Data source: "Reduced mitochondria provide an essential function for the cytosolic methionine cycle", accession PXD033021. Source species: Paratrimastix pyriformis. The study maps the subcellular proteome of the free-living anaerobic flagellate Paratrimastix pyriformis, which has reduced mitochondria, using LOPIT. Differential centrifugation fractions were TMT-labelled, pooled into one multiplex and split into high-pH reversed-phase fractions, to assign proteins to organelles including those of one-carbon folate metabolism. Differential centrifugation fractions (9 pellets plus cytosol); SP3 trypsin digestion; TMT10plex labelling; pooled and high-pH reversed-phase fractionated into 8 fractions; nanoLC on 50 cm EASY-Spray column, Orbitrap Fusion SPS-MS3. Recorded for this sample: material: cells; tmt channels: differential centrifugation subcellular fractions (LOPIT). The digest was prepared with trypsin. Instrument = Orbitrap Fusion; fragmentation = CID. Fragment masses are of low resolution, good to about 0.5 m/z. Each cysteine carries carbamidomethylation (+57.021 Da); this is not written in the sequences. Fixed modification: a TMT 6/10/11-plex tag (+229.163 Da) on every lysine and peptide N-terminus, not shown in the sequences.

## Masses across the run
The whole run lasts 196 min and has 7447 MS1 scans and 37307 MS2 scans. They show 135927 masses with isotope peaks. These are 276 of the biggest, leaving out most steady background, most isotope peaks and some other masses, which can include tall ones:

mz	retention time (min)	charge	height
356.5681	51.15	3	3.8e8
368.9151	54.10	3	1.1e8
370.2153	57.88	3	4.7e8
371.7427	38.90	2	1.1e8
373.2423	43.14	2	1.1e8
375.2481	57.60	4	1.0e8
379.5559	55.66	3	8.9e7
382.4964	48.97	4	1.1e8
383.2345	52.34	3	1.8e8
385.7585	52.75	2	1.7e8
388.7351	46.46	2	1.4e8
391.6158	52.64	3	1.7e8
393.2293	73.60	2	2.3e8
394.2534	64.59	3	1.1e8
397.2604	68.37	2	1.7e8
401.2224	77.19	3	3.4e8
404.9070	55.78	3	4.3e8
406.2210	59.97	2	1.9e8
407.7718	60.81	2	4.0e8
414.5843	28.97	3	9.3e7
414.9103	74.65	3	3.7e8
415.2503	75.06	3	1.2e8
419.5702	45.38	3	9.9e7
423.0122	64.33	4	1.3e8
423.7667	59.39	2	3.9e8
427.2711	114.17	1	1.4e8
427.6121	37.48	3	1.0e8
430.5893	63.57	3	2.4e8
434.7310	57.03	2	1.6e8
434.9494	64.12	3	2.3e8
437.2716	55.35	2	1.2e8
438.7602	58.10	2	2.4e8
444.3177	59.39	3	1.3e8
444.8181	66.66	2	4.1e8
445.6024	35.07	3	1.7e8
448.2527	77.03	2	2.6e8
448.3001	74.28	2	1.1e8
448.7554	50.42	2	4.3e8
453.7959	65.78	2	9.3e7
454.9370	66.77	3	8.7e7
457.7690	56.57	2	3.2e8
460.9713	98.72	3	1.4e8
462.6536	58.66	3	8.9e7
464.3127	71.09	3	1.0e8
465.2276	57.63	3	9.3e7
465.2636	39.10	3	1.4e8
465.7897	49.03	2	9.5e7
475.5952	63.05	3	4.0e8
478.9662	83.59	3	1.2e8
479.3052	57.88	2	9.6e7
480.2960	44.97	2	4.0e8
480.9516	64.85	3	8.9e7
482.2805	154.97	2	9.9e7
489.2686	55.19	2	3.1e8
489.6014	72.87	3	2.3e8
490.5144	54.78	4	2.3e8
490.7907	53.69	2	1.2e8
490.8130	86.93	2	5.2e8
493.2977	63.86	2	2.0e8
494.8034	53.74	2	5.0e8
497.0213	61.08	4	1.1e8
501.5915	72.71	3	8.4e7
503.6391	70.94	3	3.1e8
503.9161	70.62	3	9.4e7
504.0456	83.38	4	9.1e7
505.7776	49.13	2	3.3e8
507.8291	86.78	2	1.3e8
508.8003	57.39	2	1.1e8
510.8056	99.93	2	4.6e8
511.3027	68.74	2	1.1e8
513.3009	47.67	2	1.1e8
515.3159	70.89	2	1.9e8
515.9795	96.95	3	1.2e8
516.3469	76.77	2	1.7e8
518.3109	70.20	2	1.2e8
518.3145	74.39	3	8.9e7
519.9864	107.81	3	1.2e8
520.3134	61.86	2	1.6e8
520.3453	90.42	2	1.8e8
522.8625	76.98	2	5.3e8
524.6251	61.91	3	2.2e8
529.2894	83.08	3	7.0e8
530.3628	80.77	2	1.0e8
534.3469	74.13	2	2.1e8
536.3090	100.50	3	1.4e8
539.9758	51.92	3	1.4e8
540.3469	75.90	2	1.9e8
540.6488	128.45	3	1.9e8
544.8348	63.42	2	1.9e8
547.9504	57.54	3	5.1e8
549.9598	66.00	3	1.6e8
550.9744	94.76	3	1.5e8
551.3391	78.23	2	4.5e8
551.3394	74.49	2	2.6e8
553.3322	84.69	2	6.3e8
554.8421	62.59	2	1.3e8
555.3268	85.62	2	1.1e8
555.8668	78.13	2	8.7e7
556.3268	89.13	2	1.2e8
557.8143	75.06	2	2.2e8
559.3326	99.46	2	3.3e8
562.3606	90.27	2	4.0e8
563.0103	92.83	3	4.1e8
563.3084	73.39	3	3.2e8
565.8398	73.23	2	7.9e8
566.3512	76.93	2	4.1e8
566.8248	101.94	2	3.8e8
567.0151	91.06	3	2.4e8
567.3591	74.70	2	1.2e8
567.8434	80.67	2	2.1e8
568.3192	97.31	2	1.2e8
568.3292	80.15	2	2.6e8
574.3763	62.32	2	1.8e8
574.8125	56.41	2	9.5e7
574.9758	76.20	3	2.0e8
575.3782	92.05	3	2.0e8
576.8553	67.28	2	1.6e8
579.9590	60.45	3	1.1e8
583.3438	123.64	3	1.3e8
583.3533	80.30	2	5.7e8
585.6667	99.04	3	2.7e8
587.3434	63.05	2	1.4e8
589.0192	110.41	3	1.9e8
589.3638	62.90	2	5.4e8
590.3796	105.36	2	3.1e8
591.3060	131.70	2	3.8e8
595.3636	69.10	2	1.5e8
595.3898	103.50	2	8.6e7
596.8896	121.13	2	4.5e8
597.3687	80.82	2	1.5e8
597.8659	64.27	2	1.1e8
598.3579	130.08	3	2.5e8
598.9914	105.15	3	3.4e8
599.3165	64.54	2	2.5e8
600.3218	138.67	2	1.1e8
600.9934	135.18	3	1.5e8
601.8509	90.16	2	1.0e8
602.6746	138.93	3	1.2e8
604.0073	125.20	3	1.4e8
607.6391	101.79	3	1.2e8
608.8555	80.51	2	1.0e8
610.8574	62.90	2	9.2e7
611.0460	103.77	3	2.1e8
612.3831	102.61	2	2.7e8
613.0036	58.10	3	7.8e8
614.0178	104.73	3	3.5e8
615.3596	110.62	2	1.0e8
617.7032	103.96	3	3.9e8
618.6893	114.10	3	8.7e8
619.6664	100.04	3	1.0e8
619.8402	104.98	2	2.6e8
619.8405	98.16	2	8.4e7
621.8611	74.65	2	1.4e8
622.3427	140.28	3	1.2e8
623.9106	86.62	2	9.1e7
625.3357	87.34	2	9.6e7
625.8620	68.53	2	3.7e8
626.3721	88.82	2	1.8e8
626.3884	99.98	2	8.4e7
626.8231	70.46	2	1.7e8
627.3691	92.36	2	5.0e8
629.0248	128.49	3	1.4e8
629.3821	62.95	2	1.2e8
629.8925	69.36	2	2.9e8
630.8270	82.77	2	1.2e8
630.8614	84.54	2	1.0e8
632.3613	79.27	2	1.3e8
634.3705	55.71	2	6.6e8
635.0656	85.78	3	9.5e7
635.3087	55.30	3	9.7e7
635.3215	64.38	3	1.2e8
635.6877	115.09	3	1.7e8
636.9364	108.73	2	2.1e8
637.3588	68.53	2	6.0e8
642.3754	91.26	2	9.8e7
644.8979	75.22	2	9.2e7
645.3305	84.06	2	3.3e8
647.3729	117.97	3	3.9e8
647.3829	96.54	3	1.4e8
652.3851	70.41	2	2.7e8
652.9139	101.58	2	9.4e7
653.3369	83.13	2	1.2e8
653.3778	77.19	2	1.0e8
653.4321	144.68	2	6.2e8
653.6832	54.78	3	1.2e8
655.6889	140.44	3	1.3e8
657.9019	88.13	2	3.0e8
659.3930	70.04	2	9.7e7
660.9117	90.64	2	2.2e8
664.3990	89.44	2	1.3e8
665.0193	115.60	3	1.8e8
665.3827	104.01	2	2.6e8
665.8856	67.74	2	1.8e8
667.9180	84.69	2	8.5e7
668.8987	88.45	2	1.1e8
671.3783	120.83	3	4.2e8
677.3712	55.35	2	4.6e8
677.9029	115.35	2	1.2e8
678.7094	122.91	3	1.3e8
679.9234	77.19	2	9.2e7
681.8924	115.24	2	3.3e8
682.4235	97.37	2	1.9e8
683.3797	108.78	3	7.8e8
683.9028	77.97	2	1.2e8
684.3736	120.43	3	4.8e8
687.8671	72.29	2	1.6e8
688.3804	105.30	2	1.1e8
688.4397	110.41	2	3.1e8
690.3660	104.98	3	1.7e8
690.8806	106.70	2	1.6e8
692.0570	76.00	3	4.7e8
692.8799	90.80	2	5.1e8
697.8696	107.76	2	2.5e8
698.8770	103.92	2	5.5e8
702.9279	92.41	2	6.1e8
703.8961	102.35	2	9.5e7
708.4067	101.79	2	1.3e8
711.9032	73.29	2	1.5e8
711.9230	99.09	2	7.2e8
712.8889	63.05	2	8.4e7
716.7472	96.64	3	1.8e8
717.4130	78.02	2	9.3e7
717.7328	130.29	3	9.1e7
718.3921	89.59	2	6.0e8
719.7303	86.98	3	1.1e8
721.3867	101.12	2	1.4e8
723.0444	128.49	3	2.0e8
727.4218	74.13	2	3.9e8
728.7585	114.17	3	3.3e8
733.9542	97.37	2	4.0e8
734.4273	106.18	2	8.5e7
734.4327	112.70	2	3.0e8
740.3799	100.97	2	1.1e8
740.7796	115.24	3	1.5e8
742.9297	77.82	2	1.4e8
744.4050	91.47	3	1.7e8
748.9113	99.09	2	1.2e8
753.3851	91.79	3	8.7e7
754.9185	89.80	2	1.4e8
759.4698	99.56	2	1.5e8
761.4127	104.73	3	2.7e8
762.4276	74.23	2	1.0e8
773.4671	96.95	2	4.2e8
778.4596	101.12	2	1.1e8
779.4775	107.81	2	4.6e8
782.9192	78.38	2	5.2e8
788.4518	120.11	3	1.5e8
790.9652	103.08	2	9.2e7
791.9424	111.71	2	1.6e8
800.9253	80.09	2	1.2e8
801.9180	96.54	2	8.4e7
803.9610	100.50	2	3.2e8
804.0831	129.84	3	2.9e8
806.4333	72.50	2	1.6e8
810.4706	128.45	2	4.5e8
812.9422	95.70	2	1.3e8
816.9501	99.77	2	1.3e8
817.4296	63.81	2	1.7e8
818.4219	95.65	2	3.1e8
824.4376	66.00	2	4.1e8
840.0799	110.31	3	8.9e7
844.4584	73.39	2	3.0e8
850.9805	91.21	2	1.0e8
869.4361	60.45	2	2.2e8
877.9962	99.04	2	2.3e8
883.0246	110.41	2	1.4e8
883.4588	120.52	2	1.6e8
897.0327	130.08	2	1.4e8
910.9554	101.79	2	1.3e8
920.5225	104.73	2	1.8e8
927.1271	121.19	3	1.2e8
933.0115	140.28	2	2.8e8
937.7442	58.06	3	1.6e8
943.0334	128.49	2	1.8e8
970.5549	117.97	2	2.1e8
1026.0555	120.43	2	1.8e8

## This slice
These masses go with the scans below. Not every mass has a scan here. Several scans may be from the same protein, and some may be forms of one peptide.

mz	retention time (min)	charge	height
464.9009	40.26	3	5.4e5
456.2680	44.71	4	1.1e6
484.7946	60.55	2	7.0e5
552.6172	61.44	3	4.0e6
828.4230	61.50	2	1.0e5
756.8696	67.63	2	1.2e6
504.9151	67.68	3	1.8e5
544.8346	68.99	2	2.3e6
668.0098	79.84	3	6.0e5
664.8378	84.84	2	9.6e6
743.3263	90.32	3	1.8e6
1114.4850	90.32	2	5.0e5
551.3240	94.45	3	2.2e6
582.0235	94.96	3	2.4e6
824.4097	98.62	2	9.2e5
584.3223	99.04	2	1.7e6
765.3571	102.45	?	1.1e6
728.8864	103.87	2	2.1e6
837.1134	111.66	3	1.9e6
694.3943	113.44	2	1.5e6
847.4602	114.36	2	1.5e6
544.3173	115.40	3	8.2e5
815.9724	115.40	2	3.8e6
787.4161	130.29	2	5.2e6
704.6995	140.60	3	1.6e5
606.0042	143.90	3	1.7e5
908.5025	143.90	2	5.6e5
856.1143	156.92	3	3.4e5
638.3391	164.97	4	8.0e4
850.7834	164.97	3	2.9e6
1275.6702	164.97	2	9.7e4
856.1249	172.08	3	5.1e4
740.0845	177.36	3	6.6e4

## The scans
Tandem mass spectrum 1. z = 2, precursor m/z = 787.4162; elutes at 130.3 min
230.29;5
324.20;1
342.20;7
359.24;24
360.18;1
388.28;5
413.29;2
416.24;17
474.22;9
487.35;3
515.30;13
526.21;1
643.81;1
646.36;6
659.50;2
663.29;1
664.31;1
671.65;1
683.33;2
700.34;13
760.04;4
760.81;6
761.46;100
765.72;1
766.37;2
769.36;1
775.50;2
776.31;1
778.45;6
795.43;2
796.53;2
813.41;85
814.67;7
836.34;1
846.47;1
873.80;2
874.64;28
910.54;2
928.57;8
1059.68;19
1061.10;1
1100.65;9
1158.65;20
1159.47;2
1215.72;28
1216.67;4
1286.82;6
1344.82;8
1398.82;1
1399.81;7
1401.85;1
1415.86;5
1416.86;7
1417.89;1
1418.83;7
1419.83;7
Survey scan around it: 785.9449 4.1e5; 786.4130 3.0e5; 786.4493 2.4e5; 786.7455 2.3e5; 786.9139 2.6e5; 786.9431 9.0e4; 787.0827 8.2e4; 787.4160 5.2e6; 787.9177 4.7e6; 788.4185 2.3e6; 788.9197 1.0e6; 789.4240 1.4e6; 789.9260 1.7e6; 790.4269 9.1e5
Fragment matches: 359.24 is y3, 360.18 is y3 M+1, 388.28 is a1, 416.24 is b1, 474.22 is y4, 487.35 is a2, 515.30 is b2, 646.36 is b3, 700.34 is y6, 761.46 is b4, 778.45 is precursor-H2O++, 795.43 is y7-H2O, 813.41 is y7, 874.64 is b5, 928.57 is y8, 1059.68 is y9, 1100.65 is b7, 1158.65 is y10, 1159.47 is y10 M+1, 1215.72 is b8, 1216.67 is b8 M+1, 1286.82 is b9, 1399.81 is b10
Putative peptide: WVMDLPEDAIR
How sure: 0.99
Protein: RNA helicase (PAPYR_702, A0ABQ8UW72)

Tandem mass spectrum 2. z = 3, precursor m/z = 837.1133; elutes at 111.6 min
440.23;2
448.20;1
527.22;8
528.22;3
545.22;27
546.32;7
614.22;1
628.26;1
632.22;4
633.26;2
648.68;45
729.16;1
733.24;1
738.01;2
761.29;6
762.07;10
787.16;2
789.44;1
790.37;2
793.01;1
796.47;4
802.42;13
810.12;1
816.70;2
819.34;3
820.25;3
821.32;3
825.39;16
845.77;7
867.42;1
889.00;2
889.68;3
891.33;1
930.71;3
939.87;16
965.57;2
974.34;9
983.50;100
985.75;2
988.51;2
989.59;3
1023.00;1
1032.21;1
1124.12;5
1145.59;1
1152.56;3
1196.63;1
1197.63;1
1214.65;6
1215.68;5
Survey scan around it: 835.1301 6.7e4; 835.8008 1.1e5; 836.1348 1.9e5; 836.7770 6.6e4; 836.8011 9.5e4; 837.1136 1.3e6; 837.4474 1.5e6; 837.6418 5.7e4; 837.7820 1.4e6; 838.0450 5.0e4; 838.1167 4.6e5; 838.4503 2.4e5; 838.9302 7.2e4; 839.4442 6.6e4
Fragment matches: 527.22 is y6-H2O, 528.22 is y6-H2O M+1, 545.22 is y6, 546.32 is y6 M+1, 632.22 is y7, 633.26 is y7 M+1, 648.68 is b7++, 802.42 is y9-H2O, 845.77 is b11++, 889.00 is b12++, 939.87 is b13++, 974.34 is b14-H2O++ or b14-NH3++, 983.50 is b14++, 988.51 is y11, 1214.65 is y13, 1215.68 is y13 M+1
Putative peptide: VFLYDAKPEPASTSPPSGTS
How sure: 0.99
Protein: Uncharacterized protein (PAPYR_7882, A0ABQ8UBU1)

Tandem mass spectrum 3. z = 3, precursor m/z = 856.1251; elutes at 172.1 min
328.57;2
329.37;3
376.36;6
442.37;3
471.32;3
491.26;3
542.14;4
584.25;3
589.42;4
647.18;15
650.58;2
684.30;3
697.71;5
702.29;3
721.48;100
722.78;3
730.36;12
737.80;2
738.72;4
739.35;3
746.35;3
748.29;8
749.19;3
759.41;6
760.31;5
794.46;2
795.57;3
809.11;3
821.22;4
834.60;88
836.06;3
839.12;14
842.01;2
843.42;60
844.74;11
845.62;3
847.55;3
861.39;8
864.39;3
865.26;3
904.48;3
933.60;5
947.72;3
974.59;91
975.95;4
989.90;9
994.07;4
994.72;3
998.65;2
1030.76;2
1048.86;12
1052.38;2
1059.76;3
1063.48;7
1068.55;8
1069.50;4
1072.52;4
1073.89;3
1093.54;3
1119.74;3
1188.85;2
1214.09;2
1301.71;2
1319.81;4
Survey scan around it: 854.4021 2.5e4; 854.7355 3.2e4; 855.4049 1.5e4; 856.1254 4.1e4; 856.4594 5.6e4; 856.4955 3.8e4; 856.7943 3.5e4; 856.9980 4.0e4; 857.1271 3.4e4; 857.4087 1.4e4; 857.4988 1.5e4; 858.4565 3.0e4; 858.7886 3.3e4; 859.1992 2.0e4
Fragment matches: 329.37 is y3, 442.37 is y4, 589.42 is y5, 702.29 is y6, 759.41 is y7, 843.42 is y16-H2O++ or y16-NH3++, 864.39 is b5, 989.90 is b16++, 1068.55 is b7, 1069.50 is b7 M+1, 1072.52 is y10, 1119.74 is b18++
Putative peptide: WFTTVGFPETVDVVGIM(+15.99)IPGR
How sure: 0.90
Protein: Gramicidin biosynthesis protein (PAPYR_4027, A0ABQ8UL74)

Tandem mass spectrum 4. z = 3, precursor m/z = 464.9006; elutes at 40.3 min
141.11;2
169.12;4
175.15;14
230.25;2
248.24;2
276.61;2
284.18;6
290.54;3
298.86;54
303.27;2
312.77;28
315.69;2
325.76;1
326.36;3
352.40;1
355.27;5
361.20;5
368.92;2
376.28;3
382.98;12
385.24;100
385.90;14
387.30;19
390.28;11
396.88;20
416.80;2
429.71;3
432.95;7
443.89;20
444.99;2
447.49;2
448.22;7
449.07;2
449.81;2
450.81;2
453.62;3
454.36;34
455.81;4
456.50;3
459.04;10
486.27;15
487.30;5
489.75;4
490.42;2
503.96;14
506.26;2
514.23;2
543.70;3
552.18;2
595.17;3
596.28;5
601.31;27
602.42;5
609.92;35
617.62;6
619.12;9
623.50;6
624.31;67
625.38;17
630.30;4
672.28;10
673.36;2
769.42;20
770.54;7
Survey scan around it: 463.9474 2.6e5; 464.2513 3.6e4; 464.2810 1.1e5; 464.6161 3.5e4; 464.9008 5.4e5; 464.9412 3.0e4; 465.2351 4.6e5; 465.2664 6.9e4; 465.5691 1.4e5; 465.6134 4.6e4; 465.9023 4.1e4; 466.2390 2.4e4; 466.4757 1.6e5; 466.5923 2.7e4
Fragment matches: 175.15 is y1, 312.77 is b3++, 361.20 is b4++, 385.24 is y7++, 387.30 is y3, 390.28 is b1, 396.88 is b5++, 454.36 is b6++, 459.04 is precursor-H2O+++, 486.27 is y4, 503.96 is b7++, 596.28 is a3, 601.31 is y5, 602.42 is y5 M+1, 609.92 is b9++, 624.31 is b3, 625.38 is b3 M+1, 672.28 is y6, 673.36 is y6 M+1, 769.42 is y7, 770.54 is y7 M+1
Putative peptide: CPHPADVPDR
How sure: 0.99
Protein: Gramicidin biosynthesis protein (PAPYR_4027, A0ABQ8UL74)

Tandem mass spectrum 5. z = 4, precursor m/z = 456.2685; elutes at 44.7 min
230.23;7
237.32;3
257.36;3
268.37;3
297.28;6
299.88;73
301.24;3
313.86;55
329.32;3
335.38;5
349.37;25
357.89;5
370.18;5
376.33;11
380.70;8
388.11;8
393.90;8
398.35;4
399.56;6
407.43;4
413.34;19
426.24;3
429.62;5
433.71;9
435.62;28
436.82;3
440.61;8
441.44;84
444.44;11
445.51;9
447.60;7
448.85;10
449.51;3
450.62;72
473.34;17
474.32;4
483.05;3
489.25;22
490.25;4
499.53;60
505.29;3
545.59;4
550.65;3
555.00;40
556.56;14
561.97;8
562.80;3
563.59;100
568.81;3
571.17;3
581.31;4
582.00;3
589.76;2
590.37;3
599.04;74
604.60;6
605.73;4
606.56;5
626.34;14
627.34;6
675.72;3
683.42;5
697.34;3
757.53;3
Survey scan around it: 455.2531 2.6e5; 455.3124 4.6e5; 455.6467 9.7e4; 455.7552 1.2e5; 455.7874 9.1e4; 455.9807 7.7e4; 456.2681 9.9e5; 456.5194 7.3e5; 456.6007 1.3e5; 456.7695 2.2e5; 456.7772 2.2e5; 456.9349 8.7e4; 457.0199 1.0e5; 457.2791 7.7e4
Fragment matches: 299.88 is y6+++, 301.24 is a1, 313.86 is b3++, 329.32 is b1, 349.37 is b4++, 376.33 is y1, 380.70 is b8+++, 413.34 is b5++ or b9+++, 448.85 is y6++, 450.62 is b10+++, 473.34 is y2, 474.32 is y2 M+1, 489.25 is b2, 490.25 is b2 M+1, 499.53 is y7++, 563.59 is y8++, 599.04 is y9++, 626.34 is b3, 627.34 is b3 M+1, 683.42 is y4, 697.34 is b4
Putative peptide: VCHAQTGRPLPK
How sure: 0.95
Protein: Uncharacterized protein (PAPYR_7248, A0ABQ8UJ65)

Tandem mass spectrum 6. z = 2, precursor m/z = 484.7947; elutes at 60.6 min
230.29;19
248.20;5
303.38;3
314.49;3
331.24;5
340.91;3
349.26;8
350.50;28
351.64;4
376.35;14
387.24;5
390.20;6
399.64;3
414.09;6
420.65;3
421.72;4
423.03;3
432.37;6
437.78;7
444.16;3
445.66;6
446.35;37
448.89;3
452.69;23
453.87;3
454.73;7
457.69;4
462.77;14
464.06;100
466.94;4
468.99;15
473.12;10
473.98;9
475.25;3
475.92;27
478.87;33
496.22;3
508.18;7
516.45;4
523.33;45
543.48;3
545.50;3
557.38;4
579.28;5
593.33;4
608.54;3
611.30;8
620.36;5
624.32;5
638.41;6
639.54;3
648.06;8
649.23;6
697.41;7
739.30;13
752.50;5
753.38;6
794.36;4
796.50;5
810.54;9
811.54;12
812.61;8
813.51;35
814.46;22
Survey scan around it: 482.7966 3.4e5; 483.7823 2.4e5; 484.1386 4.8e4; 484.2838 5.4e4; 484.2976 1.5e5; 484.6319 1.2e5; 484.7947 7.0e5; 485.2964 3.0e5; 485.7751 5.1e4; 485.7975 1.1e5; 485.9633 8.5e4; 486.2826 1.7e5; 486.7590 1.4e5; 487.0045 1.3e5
Fragment matches: none made
Putative peptide: unassigned

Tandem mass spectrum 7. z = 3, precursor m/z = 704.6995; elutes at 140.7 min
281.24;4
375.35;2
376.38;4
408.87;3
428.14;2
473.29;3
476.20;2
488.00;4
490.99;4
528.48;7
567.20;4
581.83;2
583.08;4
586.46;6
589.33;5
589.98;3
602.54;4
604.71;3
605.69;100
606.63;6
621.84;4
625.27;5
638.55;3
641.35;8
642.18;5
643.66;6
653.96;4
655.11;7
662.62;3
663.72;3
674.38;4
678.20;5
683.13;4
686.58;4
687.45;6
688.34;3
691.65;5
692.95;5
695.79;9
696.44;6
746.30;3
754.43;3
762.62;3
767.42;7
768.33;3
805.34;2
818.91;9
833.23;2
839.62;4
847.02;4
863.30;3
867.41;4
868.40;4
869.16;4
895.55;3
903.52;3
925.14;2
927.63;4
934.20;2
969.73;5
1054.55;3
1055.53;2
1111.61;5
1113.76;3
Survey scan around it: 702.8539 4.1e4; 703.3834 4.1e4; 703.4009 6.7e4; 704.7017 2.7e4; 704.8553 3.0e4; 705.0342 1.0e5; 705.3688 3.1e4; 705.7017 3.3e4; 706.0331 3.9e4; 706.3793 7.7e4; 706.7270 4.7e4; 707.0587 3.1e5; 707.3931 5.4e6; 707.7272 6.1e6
Fragment matches: 375.35 is y3, 476.20 is y4, 589.33 is y5, 605.69 is b8++, 818.91 is b12++, 867.41 is b5, 903.52 is y8
Putative peptide: FLTEFINDDAQITEAR
How sure: 0.90
Protein: Epsin (PAPYR_635, A0ABQ8UU48)

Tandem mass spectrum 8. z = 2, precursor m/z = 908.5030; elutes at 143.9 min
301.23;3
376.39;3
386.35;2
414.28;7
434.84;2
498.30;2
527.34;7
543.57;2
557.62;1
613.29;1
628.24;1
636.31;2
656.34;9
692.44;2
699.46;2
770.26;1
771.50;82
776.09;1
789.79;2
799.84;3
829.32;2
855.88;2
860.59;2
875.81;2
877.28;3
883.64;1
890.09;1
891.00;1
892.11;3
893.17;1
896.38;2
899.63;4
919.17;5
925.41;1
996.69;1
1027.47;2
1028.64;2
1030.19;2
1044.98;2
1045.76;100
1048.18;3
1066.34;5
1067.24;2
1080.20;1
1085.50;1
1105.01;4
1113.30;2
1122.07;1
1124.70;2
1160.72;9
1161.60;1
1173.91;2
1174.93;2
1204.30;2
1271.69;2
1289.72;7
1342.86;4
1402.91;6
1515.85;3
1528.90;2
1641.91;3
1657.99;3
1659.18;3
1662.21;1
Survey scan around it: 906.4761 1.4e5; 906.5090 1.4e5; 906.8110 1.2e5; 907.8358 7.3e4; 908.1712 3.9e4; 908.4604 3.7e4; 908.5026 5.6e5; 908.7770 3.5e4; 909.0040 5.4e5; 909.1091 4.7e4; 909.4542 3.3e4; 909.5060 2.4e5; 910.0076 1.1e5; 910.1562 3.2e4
Fragment matches: 301.23 is b1, 414.28 is b2, 656.34 is b4, 771.50 is b5, 899.63 is precursor-H2O++, 1045.76 is y9, 1124.70 is b9, 1160.72 is y10, 1161.60 is y10 M+1, 1289.72 is y11, 1342.86 is b11, 1402.91 is y12, 1515.85 is y13, 1528.90 is b12, 1641.91 is b13
Putative peptide: ALLEDPAGQFAWLR
How sure: 0.99
Protein: Sphingomyelin phosphodiesterase (PAPYR_5773, A0ABQ8UMJ5)

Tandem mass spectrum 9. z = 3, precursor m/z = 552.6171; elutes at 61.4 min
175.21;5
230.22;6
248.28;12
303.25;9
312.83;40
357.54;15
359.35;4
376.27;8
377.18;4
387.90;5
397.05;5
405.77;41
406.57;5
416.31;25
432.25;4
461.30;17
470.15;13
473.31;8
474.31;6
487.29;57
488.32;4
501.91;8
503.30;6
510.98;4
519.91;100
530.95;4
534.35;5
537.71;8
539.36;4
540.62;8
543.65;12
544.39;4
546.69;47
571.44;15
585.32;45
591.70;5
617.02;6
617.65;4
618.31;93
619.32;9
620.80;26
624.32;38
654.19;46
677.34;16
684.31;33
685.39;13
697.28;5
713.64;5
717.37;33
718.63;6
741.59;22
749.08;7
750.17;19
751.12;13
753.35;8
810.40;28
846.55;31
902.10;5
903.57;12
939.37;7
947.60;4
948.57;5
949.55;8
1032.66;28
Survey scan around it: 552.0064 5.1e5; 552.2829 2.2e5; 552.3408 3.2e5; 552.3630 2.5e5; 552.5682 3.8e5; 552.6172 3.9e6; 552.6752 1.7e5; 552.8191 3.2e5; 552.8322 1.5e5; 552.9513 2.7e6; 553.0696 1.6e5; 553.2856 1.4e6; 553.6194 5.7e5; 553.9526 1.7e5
Fragment matches: 175.21 is y1, 303.25 is y2, 312.83 is y5++, 405.77 is y7++, 416.31 is y3, 432.25 is b2, 461.30 is y8-H2O++, 470.15 is y8++, 487.29 is y4, 488.32 is y4 M+1, 503.30 is b3, 519.91 is y9++, 546.69 is precursor-H2O+++, 585.32 is b9++, 618.31 is b4, 619.32 is b4 M+1, 620.80 is b10++, 624.32 is y5, 677.34 is b11++, 717.37 is b5, 741.59 is b12++, 753.35 is y6, 810.40 is y7, 846.55 is b6, 903.57 is b7, 939.37 is y8
Putative peptide: AMADVEGEHALQR
How sure: 0.99
Protein: Uncharacterized protein (PAPYR_7248, A0ABQ8UJ65)

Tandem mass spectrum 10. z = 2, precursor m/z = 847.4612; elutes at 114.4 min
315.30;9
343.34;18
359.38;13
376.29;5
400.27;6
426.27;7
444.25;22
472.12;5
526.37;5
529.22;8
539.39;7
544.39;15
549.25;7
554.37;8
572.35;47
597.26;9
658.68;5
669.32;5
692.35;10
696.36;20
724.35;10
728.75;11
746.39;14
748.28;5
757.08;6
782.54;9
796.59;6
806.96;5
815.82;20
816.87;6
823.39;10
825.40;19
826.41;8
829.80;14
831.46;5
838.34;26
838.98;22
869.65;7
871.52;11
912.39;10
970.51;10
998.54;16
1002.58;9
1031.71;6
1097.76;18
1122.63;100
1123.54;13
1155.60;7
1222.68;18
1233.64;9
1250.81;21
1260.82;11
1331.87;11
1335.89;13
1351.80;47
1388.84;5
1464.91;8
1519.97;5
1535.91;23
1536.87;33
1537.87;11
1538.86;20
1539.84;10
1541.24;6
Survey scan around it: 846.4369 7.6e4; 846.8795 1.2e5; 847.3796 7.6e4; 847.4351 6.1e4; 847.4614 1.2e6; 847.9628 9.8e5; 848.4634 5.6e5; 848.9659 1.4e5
Fragment matches: 315.30 is a1, 343.34 is b1, 426.27 is b2-H2O, 444.25 is b2, 544.39 is a3, 554.37 is b3-H2O, 572.35 is b3, 597.26 is y5, 669.32 is b4, 696.36 is y6, 782.54 is b5, 825.40 is y7, 826.41 is y7 M+1, 838.34 is precursor-H2O++, 869.65 is b6, 912.39 is y8, 998.54 is b7, 1097.76 is b8, 1122.63 is y10, 1123.54 is y10 M+1, 1233.64 is y11-NH3, 1250.81 is y11, 1260.82 is b9, 1331.87 is b10, 1351.80 is y12, 1388.84 is b11, 1519.97 is b12
Putative peptide: LTQPLSEVYAGMR
How sure: 0.99
Protein: Uncharacterized protein (PAPYR_7882, A0ABQ8UBU1)

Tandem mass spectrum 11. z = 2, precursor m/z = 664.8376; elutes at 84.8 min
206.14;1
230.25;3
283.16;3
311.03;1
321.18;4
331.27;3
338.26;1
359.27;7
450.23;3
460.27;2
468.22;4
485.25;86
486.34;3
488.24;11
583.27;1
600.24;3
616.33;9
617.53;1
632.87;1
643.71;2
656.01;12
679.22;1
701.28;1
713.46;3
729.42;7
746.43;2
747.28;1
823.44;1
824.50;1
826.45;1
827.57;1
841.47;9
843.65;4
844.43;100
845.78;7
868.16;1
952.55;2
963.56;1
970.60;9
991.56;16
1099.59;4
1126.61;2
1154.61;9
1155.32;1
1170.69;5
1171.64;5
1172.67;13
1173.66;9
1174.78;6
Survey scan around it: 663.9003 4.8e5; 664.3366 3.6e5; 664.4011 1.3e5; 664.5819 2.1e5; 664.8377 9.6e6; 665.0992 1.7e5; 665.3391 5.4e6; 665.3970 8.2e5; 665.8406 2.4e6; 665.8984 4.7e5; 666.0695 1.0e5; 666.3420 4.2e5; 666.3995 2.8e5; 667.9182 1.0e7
Fragment matches: 321.18 is y2-NH3, 331.27 is a1, 359.27 is b1, 460.27 is a2, 468.22 is y3-NH3, 485.25 is y3, 486.34 is y3 M+1, 488.24 is b2, 600.24 is y4, 616.33 is b3, 617.53 is b3 M+1, 656.01 is precursor-H2O++, 713.46 is y5, 729.42 is b4, 823.44 is y6-H2O, 826.45 is b5-H2O, 841.47 is y6, 844.43 is b5, 970.60 is y7, 991.56 is b6, 1154.61 is b7
Putative peptide: EEQLDFYR
How sure: 0.99
Protein: EIF5-mimic protein (PAPYR_8504, A0ABQ8UFZ7)

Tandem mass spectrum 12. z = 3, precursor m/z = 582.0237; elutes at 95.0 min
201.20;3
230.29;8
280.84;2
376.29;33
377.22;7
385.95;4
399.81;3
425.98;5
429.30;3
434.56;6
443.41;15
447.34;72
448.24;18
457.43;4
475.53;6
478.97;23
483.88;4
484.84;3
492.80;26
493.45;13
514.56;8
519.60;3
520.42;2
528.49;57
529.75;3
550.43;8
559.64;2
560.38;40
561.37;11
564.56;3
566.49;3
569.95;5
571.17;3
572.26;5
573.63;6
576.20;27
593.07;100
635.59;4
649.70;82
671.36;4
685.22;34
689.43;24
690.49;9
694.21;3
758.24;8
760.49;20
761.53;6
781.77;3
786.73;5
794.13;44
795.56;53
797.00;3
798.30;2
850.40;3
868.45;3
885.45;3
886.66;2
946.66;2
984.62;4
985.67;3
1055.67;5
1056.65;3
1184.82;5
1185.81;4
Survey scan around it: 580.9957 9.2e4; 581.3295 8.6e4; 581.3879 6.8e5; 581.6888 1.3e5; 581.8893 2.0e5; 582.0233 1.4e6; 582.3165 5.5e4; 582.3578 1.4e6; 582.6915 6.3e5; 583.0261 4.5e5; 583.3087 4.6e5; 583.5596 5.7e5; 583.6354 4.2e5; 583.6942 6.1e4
Fragment matches: 376.29 is y1, 377.22 is y1 M+1, 399.81 is b5++, 443.41 is b6++, 447.34 is y2, 448.24 is y2 M+1, 457.43 is b2, 492.80 is b7++, 528.49 is b8++, 560.38 is y3, 561.37 is y3 M+1, 576.20 is precursor-H2O+++, 593.07 is b9++, 649.70 is b10++, 685.22 is b11++, 689.43 is y4, 690.49 is y4 M+1, 760.49 is y5, 761.53 is y5 M+1, 885.45 is b6, 946.66 is y7, 984.62 is b7, 985.67 is b7 M+1, 1055.67 is b8, 1056.65 is b8 M+1, 1184.82 is b9, 1185.81 is b9 M+1
Putative peptide: ARPLMSVAELAK
How sure: 0.99
Protein: RNA helicase (PAPYR_702, A0ABQ8UW72)

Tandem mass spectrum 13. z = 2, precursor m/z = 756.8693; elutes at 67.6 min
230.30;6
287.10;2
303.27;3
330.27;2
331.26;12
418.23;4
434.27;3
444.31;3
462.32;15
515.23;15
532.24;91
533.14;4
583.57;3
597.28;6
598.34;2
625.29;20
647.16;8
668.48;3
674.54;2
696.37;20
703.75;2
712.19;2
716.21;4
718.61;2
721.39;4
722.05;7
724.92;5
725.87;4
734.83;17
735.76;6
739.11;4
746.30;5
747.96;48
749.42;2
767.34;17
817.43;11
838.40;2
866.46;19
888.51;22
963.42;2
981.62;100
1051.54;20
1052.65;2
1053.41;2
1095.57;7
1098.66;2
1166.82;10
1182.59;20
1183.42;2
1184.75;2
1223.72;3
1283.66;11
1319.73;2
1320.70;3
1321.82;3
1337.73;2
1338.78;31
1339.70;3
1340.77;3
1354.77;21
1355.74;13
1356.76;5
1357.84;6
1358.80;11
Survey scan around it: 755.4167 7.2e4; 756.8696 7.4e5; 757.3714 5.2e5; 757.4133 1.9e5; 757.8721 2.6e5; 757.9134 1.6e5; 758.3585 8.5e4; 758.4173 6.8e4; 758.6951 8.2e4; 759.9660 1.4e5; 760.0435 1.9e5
Fragment matches: 303.27 is a1, 330.27 is y3-NH3, 331.26 is b1, 418.23 is y4, 434.27 is a2, 444.31 is b2-H2O, 462.32 is b2, 515.23 is y5-NH3, 532.24 is y5, 533.14 is y5 M+1, 597.28 is a3, 625.29 is b3, 668.48 is a4, 696.37 is b4, 746.30 is y7, 747.96 is precursor-H2O++, 749.42 is b5-H2O, 767.34 is b5, 817.43 is y8, 866.46 is b6, 888.51 is y9, 963.42 is b7-H2O, 981.62 is b7, 1051.54 is y10, 1052.65 is y10 M+1, 1095.57 is b8, 1182.59 is y11, 1183.42 is y11 M+1, 1223.72 is b10, 1320.70 is b11-H2O, 1321.82 is b11-H2O M+1, 1338.78 is b11, 1339.70 is b11 M+1
Putative peptide: TMYAAVDNAGDR
How sure: 0.99
Protein: Sphingomyelin phosphodiesterase (PAPYR_5773, A0ABQ8UMJ5)

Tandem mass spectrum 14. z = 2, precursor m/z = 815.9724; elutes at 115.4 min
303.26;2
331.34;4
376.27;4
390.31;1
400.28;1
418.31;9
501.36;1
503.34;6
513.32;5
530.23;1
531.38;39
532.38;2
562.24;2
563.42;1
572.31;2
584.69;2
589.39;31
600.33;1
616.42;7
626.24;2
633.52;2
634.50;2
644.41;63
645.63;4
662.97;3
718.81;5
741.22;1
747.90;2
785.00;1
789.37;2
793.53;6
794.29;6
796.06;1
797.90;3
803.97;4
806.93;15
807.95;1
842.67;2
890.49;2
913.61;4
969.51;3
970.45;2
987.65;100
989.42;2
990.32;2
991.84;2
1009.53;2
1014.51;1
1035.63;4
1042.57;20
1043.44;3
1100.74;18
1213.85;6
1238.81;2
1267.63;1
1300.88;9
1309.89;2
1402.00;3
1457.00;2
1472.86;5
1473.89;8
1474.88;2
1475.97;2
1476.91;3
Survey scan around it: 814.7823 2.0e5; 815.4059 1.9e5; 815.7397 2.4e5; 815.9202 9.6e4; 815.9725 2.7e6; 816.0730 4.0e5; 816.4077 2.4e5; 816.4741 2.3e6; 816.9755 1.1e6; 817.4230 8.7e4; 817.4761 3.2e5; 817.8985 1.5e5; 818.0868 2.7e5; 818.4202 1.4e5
Fragment matches: 331.34 is b1, 376.27 is y3-NH3, 418.31 is b2, 503.34 is a3, 513.32 is b3-H2O, 531.38 is b3, 532.38 is b3 M+1, 589.39 is y5, 616.42 is a4, 644.41 is b4, 806.93 is precursor-H2O++, 913.61 is b7, 969.51 is y9-H2O, 970.45 is y9-H2O M+1, 987.65 is y9, 1042.57 is b8, 1043.44 is b8 M+1, 1100.74 is y10, 1213.85 is y11, 1238.81 is b10, 1300.88 is y12, 1309.89 is b11
Putative peptide: TSLIPTAEPVAFR
How sure: 0.99
Protein: Uncharacterized protein (PAPYR_7882, A0ABQ8UBU1)

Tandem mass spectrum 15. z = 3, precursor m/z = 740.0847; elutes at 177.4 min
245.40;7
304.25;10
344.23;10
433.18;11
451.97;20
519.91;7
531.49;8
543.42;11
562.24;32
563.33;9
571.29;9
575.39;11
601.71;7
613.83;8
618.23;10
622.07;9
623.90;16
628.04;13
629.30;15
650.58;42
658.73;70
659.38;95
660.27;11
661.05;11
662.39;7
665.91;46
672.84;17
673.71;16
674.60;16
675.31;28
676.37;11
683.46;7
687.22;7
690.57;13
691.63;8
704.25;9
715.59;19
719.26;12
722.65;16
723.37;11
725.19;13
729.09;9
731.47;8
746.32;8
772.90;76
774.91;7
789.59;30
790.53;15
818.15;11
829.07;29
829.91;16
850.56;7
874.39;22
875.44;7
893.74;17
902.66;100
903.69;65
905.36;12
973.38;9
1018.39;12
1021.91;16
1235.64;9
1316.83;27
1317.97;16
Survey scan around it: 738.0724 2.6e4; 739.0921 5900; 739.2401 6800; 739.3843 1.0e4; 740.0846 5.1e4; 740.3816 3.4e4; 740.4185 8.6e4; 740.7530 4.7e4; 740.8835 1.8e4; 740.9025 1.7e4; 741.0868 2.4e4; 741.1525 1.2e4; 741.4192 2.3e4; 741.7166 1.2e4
Fragment matches: 304.25 is y2, 433.18 is y3, 543.42 is b3, 562.24 is y4, 563.33 is y4 M+1, 658.73 is y11++, 662.39 is a4, 672.84 is b10++, 675.31 is y5, 676.37 is y5 M+1, 690.57 is b4, 715.59 is y12++, 746.32 is y6, 772.90 is b12++, 789.59 is b5, 790.53 is b5 M+1, 829.07 is b13++, 874.39 is y7, 875.44 is y7 M+1, 893.74 is b14++, 902.66 is b6, 903.69 is b6 M+1, 973.38 is y8
Putative peptide: TLVFVLPM(+15.99)VVQALEEER
How sure: 0.99
Protein: RNA helicase (PAPYR_702, A0ABQ8UW72)

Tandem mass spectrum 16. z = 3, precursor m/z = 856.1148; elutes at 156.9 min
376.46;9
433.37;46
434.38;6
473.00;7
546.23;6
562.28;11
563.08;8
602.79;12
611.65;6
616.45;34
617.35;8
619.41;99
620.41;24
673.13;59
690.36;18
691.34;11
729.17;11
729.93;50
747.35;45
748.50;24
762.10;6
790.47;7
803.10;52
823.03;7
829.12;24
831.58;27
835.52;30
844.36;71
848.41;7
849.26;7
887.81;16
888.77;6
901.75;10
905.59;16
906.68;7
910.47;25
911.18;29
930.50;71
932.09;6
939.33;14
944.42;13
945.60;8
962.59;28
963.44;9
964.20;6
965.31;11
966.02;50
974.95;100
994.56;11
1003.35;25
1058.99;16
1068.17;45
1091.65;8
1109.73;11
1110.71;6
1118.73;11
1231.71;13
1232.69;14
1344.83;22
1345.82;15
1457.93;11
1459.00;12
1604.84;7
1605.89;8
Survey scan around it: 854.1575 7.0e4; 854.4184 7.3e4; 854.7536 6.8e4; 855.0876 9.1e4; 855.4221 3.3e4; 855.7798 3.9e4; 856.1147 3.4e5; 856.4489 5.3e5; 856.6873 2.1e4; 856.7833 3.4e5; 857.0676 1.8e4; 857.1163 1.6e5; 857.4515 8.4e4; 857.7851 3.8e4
Fragment matches: 376.46 is y1, 433.37 is y2, 434.38 is y2 M+1, 546.23 is y10-H2O++, 562.28 is y3, 616.45 is b8++, 619.41 is y4, 620.41 is y4 M+1, 673.13 is b9++, 690.36 is y5, 747.35 is y6, 748.50 is y6 M+1, 803.10 is b11++, 831.58 is b12++ or y7-NH3, 848.41 is y7, 901.75 is b14-H2O++, 905.59 is y8, 906.68 is y8 M+1, 910.47 is b14++, 939.33 is b15++, 962.59 is y9, 963.44 is y9 M+1, 974.95 is b16++, 1003.35 is b17++ or b6, 1109.73 is y10, 1110.71 is y10 M+1, 1118.73 is b7, 1231.71 is b8, 1344.83 is b9, 1345.82 is b9 M+1, 1457.93 is b10, 1459.00 is b10 M+1, 1604.84 is b11, 1605.89 is b11 M+1
Putative peptide: YSTQFFDLLLM(+15.99)GGTGAGEGK
How sure: 0.99
Protein: EIF5-mimic protein (PAPYR_8504, A0ABQ8UFZ7)

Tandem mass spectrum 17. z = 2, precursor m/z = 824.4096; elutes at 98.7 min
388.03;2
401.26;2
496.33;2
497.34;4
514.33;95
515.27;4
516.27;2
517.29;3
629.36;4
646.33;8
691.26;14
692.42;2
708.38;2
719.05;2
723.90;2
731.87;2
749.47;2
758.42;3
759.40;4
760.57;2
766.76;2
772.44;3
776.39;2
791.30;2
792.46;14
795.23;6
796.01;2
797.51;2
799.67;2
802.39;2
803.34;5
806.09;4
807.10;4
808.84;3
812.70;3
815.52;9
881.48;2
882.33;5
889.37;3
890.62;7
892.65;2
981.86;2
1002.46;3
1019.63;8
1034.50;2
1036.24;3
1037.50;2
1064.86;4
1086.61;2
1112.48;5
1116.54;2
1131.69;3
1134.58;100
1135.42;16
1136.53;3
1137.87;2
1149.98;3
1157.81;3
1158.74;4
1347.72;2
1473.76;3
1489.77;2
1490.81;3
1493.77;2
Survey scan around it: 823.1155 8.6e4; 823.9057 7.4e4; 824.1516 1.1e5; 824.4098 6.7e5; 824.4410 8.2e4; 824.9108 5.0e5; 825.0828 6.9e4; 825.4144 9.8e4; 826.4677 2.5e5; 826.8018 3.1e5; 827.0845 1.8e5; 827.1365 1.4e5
Fragment matches: 497.34 is y4-NH3, 514.33 is y4, 515.27 is y4 M+1, 517.29 is b3, 629.36 is y5, 646.33 is b4, 758.42 is y6, 759.40 is b5, 760.57 is b5 M+1, 815.52 is precursor-H2O++, 889.37 is y7, 890.62 is b6, 1019.63 is b7, 1116.54 is b8-H2O, 1131.69 is y9, 1134.58 is b8, 1135.42 is b8 M+1, 1347.72 is y11, 1473.76 is b11
Putative peptide: ASEELMEDPLER
How sure: 0.99
Protein: Polycystin cation channel PKD1/PKD2 domain-containing protein (PAPYR_9766, A0ABQ8UA53)

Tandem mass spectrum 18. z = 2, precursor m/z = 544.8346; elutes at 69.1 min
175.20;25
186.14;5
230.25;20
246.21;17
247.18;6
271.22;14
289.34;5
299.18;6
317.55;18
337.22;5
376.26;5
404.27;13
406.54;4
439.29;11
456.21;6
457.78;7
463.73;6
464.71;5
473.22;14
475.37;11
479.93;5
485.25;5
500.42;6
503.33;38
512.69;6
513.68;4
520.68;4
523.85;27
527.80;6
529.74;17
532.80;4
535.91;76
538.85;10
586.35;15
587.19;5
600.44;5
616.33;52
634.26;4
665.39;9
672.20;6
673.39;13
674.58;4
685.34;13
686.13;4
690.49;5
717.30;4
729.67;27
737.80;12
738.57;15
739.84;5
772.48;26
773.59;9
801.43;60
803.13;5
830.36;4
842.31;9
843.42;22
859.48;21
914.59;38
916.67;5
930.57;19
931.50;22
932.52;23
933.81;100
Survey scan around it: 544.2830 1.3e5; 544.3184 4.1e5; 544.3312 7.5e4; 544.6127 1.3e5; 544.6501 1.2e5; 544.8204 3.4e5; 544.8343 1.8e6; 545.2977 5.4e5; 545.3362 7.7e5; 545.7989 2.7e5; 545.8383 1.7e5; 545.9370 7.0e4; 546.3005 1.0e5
Fragment matches: 175.20 is y1, 271.22 is y2-NH3, 289.34 is a1, 376.26 is a2, 404.27 is b2, 456.21 is y4-NH3, 473.22 is y4, 475.37 is a3, 485.25 is b3-H2O, 503.33 is b3, 535.91 is precursor-H2O++, 586.35 is y5, 587.19 is y5 M+1, 616.33 is b4, 673.39 is b5, 674.58 is b5 M+1, 685.34 is y6, 772.48 is y7, 773.59 is y7 M+1, 801.43 is b6, 914.59 is b7
Putative peptide: SSVIGQLR
How sure: 0.98
Protein: Glycoside hydrolase family 38 protein (PAPYR_10419, A0ABQ8UA60)

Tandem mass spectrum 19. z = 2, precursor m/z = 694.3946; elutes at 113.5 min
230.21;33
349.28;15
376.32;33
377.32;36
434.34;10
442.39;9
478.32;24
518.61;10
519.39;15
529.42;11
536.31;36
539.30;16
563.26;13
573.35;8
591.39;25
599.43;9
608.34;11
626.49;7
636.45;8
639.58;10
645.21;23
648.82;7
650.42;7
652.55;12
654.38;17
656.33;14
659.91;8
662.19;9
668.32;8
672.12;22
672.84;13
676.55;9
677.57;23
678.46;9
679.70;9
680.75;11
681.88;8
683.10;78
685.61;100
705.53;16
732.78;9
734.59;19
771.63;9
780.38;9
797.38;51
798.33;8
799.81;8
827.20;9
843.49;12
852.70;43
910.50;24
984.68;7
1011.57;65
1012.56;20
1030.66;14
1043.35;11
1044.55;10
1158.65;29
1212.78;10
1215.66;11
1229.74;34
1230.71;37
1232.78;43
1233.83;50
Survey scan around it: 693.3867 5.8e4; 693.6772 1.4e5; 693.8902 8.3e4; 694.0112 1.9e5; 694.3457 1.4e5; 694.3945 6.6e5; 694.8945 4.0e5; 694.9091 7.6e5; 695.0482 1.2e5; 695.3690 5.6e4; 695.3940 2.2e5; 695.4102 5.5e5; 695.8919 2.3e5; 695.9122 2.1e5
Fragment matches: 349.28 is a1, 376.32 is y1, 377.32 is b1, 478.32 is b2, 536.31 is y2, 573.35 is b3-H2O, 591.39 is b3, 685.61 is precursor-H2O++, 705.53 is b4, 780.38 is y4-NH3, 797.38 is y4, 798.33 is y4 M+1, 910.50 is y5, 984.68 is a6, 1011.57 is y6
Putative peptide: FTLNFCK
How sure: 0.99
Protein: RNA helicase (PAPYR_702, A0ABQ8UW72)

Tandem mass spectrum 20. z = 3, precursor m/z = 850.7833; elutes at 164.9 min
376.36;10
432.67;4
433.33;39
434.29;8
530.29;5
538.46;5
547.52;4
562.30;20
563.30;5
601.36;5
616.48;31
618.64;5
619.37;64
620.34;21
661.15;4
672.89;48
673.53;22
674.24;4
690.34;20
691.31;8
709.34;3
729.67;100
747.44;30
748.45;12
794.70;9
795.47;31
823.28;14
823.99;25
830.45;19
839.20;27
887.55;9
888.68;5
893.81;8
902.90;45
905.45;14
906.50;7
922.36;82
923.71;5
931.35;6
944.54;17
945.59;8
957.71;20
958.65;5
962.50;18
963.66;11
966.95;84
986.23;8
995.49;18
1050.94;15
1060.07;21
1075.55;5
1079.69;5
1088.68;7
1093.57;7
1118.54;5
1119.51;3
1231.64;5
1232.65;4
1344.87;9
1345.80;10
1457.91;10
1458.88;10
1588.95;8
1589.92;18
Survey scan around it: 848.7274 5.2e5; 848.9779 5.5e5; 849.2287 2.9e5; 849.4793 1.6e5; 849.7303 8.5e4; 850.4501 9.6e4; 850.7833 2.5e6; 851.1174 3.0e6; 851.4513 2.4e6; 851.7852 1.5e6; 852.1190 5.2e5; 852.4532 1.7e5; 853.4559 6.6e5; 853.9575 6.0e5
Relative to scan 16, this peptide measures about 15.99 Da lighter. Recurring here: scan 16's y1, y2, y3, y4, y5, y6, y8 and y9. Shifted by that mass, divided by the ion's charge: that scan's b11 to 1588.95, b14++ to 902.90, b16++ to 966.95, y10 to 1093.57.
Fragment matches: 376.36 is y1, 433.33 is y2, 434.29 is y2 M+1, 538.46 is y10-H2O++, 547.52 is y10++, 562.30 is y3, 601.36 is y4-H2O, 616.48 is b8++, 619.37 is y4, 620.34 is y4 M+1, 672.89 is b9++, 690.34 is y5, 709.34 is b4, 729.67 is b10++, 747.44 is y6, 748.45 is y6 M+1, 823.28 is b12++, 830.45 is y7-H2O, 887.55 is y8-H2O, 888.68 is y8-H2O M+1, 902.90 is b14++, 905.45 is y8, 906.50 is y8 M+1, 944.54 is y9-H2O, 945.59 is y9-H2O M+1, 957.71 is b16-H2O++, 962.50 is y9, 963.66 is y9 M+1, 966.95 is b16++, 995.49 is b17++, 1075.55 is y10-H2O, 1093.57 is y10, 1118.54 is b7, 1119.51 is b7 M+1, 1231.64 is b8, 1232.65 is b8 M+1, 1457.91 is b10, 1458.88 is b10 M+1, 1588.95 is b11
Putative peptide: YSTQFFDLLLMGGTGAGEGK
How sure: 0.99
Protein: EIF5-mimic protein (PAPYR_8504, A0ABQ8UFZ7)

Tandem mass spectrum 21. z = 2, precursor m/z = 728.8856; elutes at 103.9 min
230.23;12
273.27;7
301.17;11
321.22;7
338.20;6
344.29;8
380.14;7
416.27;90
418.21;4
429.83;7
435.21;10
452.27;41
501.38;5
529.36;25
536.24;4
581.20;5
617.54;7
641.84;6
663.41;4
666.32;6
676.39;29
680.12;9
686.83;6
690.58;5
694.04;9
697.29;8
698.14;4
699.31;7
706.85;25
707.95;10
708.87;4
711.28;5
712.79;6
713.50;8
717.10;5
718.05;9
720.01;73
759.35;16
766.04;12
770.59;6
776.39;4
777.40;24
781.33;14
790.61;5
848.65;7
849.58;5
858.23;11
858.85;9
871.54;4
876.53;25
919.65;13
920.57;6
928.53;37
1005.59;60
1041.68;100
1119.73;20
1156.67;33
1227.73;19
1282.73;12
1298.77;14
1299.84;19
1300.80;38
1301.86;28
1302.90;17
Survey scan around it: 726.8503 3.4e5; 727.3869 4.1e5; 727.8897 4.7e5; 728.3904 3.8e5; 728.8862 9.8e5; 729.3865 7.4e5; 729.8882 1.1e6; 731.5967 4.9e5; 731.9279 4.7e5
Fragment matches: 273.27 is a1, 301.17 is b1, 321.22 is y2-NH3, 338.20 is y2, 416.27 is b2, 435.21 is y3-NH3, 452.27 is y3, 501.38 is a3, 529.36 is b3, 581.20 is y4, 663.41 is y5-NH3, 676.39 is b4, 720.01 is precursor-H2O++, 777.40 is b5, 781.33 is y6, 876.53 is b6, 928.53 is y7, 1005.59 is b7, 1041.68 is y8, 1119.73 is b8, 1156.67 is y9, 1282.73 is b9
Putative peptide: ADIFTVENYR
How sure: 0.99
Protein: Gramicidin biosynthesis protein (PAPYR_4027, A0ABQ8UL74)

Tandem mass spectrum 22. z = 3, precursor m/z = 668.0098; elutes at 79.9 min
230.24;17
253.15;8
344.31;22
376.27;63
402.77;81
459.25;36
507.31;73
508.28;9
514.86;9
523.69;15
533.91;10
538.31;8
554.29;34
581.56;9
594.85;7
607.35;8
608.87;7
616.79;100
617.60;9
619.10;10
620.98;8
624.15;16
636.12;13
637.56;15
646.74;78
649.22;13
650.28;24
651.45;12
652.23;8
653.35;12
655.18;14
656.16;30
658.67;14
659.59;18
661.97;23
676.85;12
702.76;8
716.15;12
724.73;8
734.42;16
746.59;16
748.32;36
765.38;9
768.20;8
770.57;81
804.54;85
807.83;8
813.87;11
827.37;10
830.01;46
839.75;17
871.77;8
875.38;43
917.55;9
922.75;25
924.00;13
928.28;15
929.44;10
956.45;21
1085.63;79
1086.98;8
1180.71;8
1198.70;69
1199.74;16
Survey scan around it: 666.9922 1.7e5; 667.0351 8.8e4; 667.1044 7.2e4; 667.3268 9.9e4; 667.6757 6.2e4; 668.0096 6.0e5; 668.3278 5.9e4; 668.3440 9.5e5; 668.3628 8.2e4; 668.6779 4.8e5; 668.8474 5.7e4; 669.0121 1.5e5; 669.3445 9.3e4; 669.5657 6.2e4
Fragment matches: 344.31 is b1, 376.27 is y1, 402.77 is y4++, 459.25 is y5++, 507.31 is y2, 508.28 is y2 M+1, 554.29 is b3, 616.79 is y8++, 637.56 is b4-H2O, 659.59 is b10-H2O++, 748.32 is b11++, 770.57 is b5, 804.54 is y4, 813.87 is b12++, 827.37 is b6, 830.01 is y12++, 917.55 is y5, 956.45 is b7, 1085.63 is b8, 1180.71 is b9-H2O, 1198.70 is b9, 1199.74 is b9 M+1
Putative peptide: NPITDGEEIHCMK
How sure: 0.99
Protein: Uncharacterized protein (PAPYR_7882, A0ABQ8UBU1)

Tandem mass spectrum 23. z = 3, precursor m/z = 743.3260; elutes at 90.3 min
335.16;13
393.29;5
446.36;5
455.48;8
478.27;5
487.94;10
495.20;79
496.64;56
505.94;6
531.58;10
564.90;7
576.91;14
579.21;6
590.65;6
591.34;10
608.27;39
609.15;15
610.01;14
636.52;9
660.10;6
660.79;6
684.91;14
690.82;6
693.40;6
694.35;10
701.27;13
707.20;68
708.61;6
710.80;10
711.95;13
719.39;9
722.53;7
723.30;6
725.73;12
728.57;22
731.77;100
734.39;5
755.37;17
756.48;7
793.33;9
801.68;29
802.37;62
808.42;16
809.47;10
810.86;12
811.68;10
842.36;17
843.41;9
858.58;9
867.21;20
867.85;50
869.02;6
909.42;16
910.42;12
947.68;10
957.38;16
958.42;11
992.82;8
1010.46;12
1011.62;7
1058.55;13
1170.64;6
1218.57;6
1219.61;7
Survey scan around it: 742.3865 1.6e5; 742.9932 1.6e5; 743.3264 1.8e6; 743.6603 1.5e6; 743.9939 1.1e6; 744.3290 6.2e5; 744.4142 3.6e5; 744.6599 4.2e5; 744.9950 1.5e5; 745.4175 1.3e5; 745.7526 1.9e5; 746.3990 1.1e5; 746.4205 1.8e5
Fragment matches: 335.16 is y2, 393.29 is b1, 446.36 is b2-H2O, 495.20 is y3, 496.64 is b8-H2O++, 505.94 is b8++, 576.91 is b9-H2O++, 579.21 is b3, 591.34 is y4-NH3, 608.27 is y4, 609.15 is y4 M+1, 636.52 is b10++, 684.91 is b11-H2O++, 710.80 is y11++, 719.39 is b5-H2O, 728.57 is b12-H2O++, 755.37 is y5, 756.48 is y5 M+1, 808.42 is b6, 809.47 is b6 M+1, 810.86 is b13++, 842.36 is y6, 843.41 is y6 M+1, 858.58 is b14-H2O++, 867.85 is b14++, 909.42 is b7, 910.42 is b7 M+1, 947.68 is b15++, 957.38 is y7, 958.42 is y7 M+1, 1010.46 is b8, 1011.62 is b8 M+1, 1058.55 is y8, 1170.64 is b9, 1218.57 is y9
Putative peptide: YADGTATTCTDSFICCR
How sure: 0.99
Protein: Sphingomyelin phosphodiesterase (PAPYR_5773, A0ABQ8UMJ5)

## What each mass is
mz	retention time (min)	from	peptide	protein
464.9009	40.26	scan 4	CPHPADVPDR	Gramicidin biosynthesis protein (A0ABQ8UL74)
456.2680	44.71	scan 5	VCHAQTGRPLPK	Uncharacterized protein (A0ABQ8UJ65)
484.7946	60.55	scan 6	no label	-
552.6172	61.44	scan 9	AMADVEGEHALQR	Uncharacterized protein (A0ABQ8UJ65)
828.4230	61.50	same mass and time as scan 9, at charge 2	AMADVEGEHALQR	Uncharacterized protein (A0ABQ8UJ65)
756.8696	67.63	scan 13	TMYAAVDNAGDR	Sphingomyelin phosphodiesterase (A0ABQ8UMJ5)
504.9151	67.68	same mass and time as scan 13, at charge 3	TMYAAVDNAGDR	Sphingomyelin phosphodiesterase (A0ABQ8UMJ5)
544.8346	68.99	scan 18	SSVIGQLR	Glycoside hydrolase family 38 protein (A0ABQ8UA60)
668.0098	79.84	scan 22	NPITDGEEIHCMK	Uncharacterized protein (A0ABQ8UBU1)
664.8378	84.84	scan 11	EEQLDFYR	EIF5-mimic protein (A0ABQ8UFZ7)
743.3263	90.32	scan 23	YADGTATTCTDSFICCR	Sphingomyelin phosphodiesterase (A0ABQ8UMJ5)
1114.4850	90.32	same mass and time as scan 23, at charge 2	YADGTATTCTDSFICCR	Sphingomyelin phosphodiesterase (A0ABQ8UMJ5)
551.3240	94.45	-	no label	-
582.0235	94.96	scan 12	ARPLMSVAELAK	RNA helicase (A0ABQ8UW72)
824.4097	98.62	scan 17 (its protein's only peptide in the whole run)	ASEELMEDPLER	Polycystin cation channel PKD1/PKD2 domain-containing protein (A0ABQ8UA53) (rests on one peptide)
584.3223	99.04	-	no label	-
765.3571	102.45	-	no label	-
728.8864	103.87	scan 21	ADIFTVENYR	Gramicidin biosynthesis protein (A0ABQ8UL74)
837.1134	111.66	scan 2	VFLYDAKPEPASTSPPSGTS	Uncharacterized protein (A0ABQ8UBU1)
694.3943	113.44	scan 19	FTLNFCK	RNA helicase (A0ABQ8UW72)
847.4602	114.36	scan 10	LTQPLSEVYAGMR	Uncharacterized protein (A0ABQ8UBU1)
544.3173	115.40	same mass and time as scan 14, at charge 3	TSLIPTAEPVAFR	Uncharacterized protein (A0ABQ8UBU1)
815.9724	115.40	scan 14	TSLIPTAEPVAFR	Uncharacterized protein (A0ABQ8UBU1)
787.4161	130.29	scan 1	WVMDLPEDAIR	RNA helicase (A0ABQ8UW72)
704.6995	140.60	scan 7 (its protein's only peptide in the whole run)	FLTEFINDDAQITEAR	Epsin (A0ABQ8UU48) (rests on one peptide)
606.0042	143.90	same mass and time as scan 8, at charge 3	ALLEDPAGQFAWLR	Sphingomyelin phosphodiesterase (A0ABQ8UMJ5)
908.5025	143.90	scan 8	ALLEDPAGQFAWLR	Sphingomyelin phosphodiesterase (A0ABQ8UMJ5)
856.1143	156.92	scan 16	YSTQFFDLLLM(+15.99)GGTGAGEGK	EIF5-mimic protein (A0ABQ8UFZ7)
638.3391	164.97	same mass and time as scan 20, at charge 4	YSTQFFDLLLMGGTGAGEGK	EIF5-mimic protein (A0ABQ8UFZ7)
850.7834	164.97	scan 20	YSTQFFDLLLMGGTGAGEGK	EIF5-mimic protein (A0ABQ8UFZ7)
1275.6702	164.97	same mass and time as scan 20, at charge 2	YSTQFFDLLLMGGTGAGEGK	EIF5-mimic protein (A0ABQ8UFZ7)
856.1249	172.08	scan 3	WFTTVGFPETVDVVGIM(+15.99)IPGR	Gramicidin biosynthesis protein (A0ABQ8UL74)
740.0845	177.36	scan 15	TLVFVLPM(+15.99)VVQALEEER	RNA helicase (A0ABQ8UW72)

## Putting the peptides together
- Scans 1, 12, 15 and 19: 4 peptides of RNA helicase (PAPYR_702, A0ABQ8UW72). These scans cover residues 114-125, 142-152, 223-239 and 336-342 of its 614 residues.
- Scans 2, 10, 14 and 22: 4 peptides of Uncharacterized protein (PAPYR_7882, A0ABQ8UBU1). These scans cover residues 84-96, 138-150, 172-184 and 225-244 of its 244 residues.
- Scans 3, 4 and 21: 3 peptides of Gramicidin biosynthesis protein (PAPYR_4027, A0ABQ8UL74). These scans cover residues 42-62 and 178-197 of its 263 residues.
- Scans 5 and 9: 2 peptides of Uncharacterized protein (PAPYR_7248, A0ABQ8UJ65). These scans cover residues 327-339 and 479-490 of its 556 residues.
- Scans 8, 13 and 23: 3 peptides of Sphingomyelin phosphodiesterase (PAPYR_5773, A0ABQ8UMJ5). These scans cover residues 100-116, 142-153 and 305-318 of its 577 residues.
- Scans 11, 16 and 20: 2 peptides of EIF5-mimic protein (PAPYR_8504, A0ABQ8UFZ7). These scans cover residues 58-85 of its 485 residues.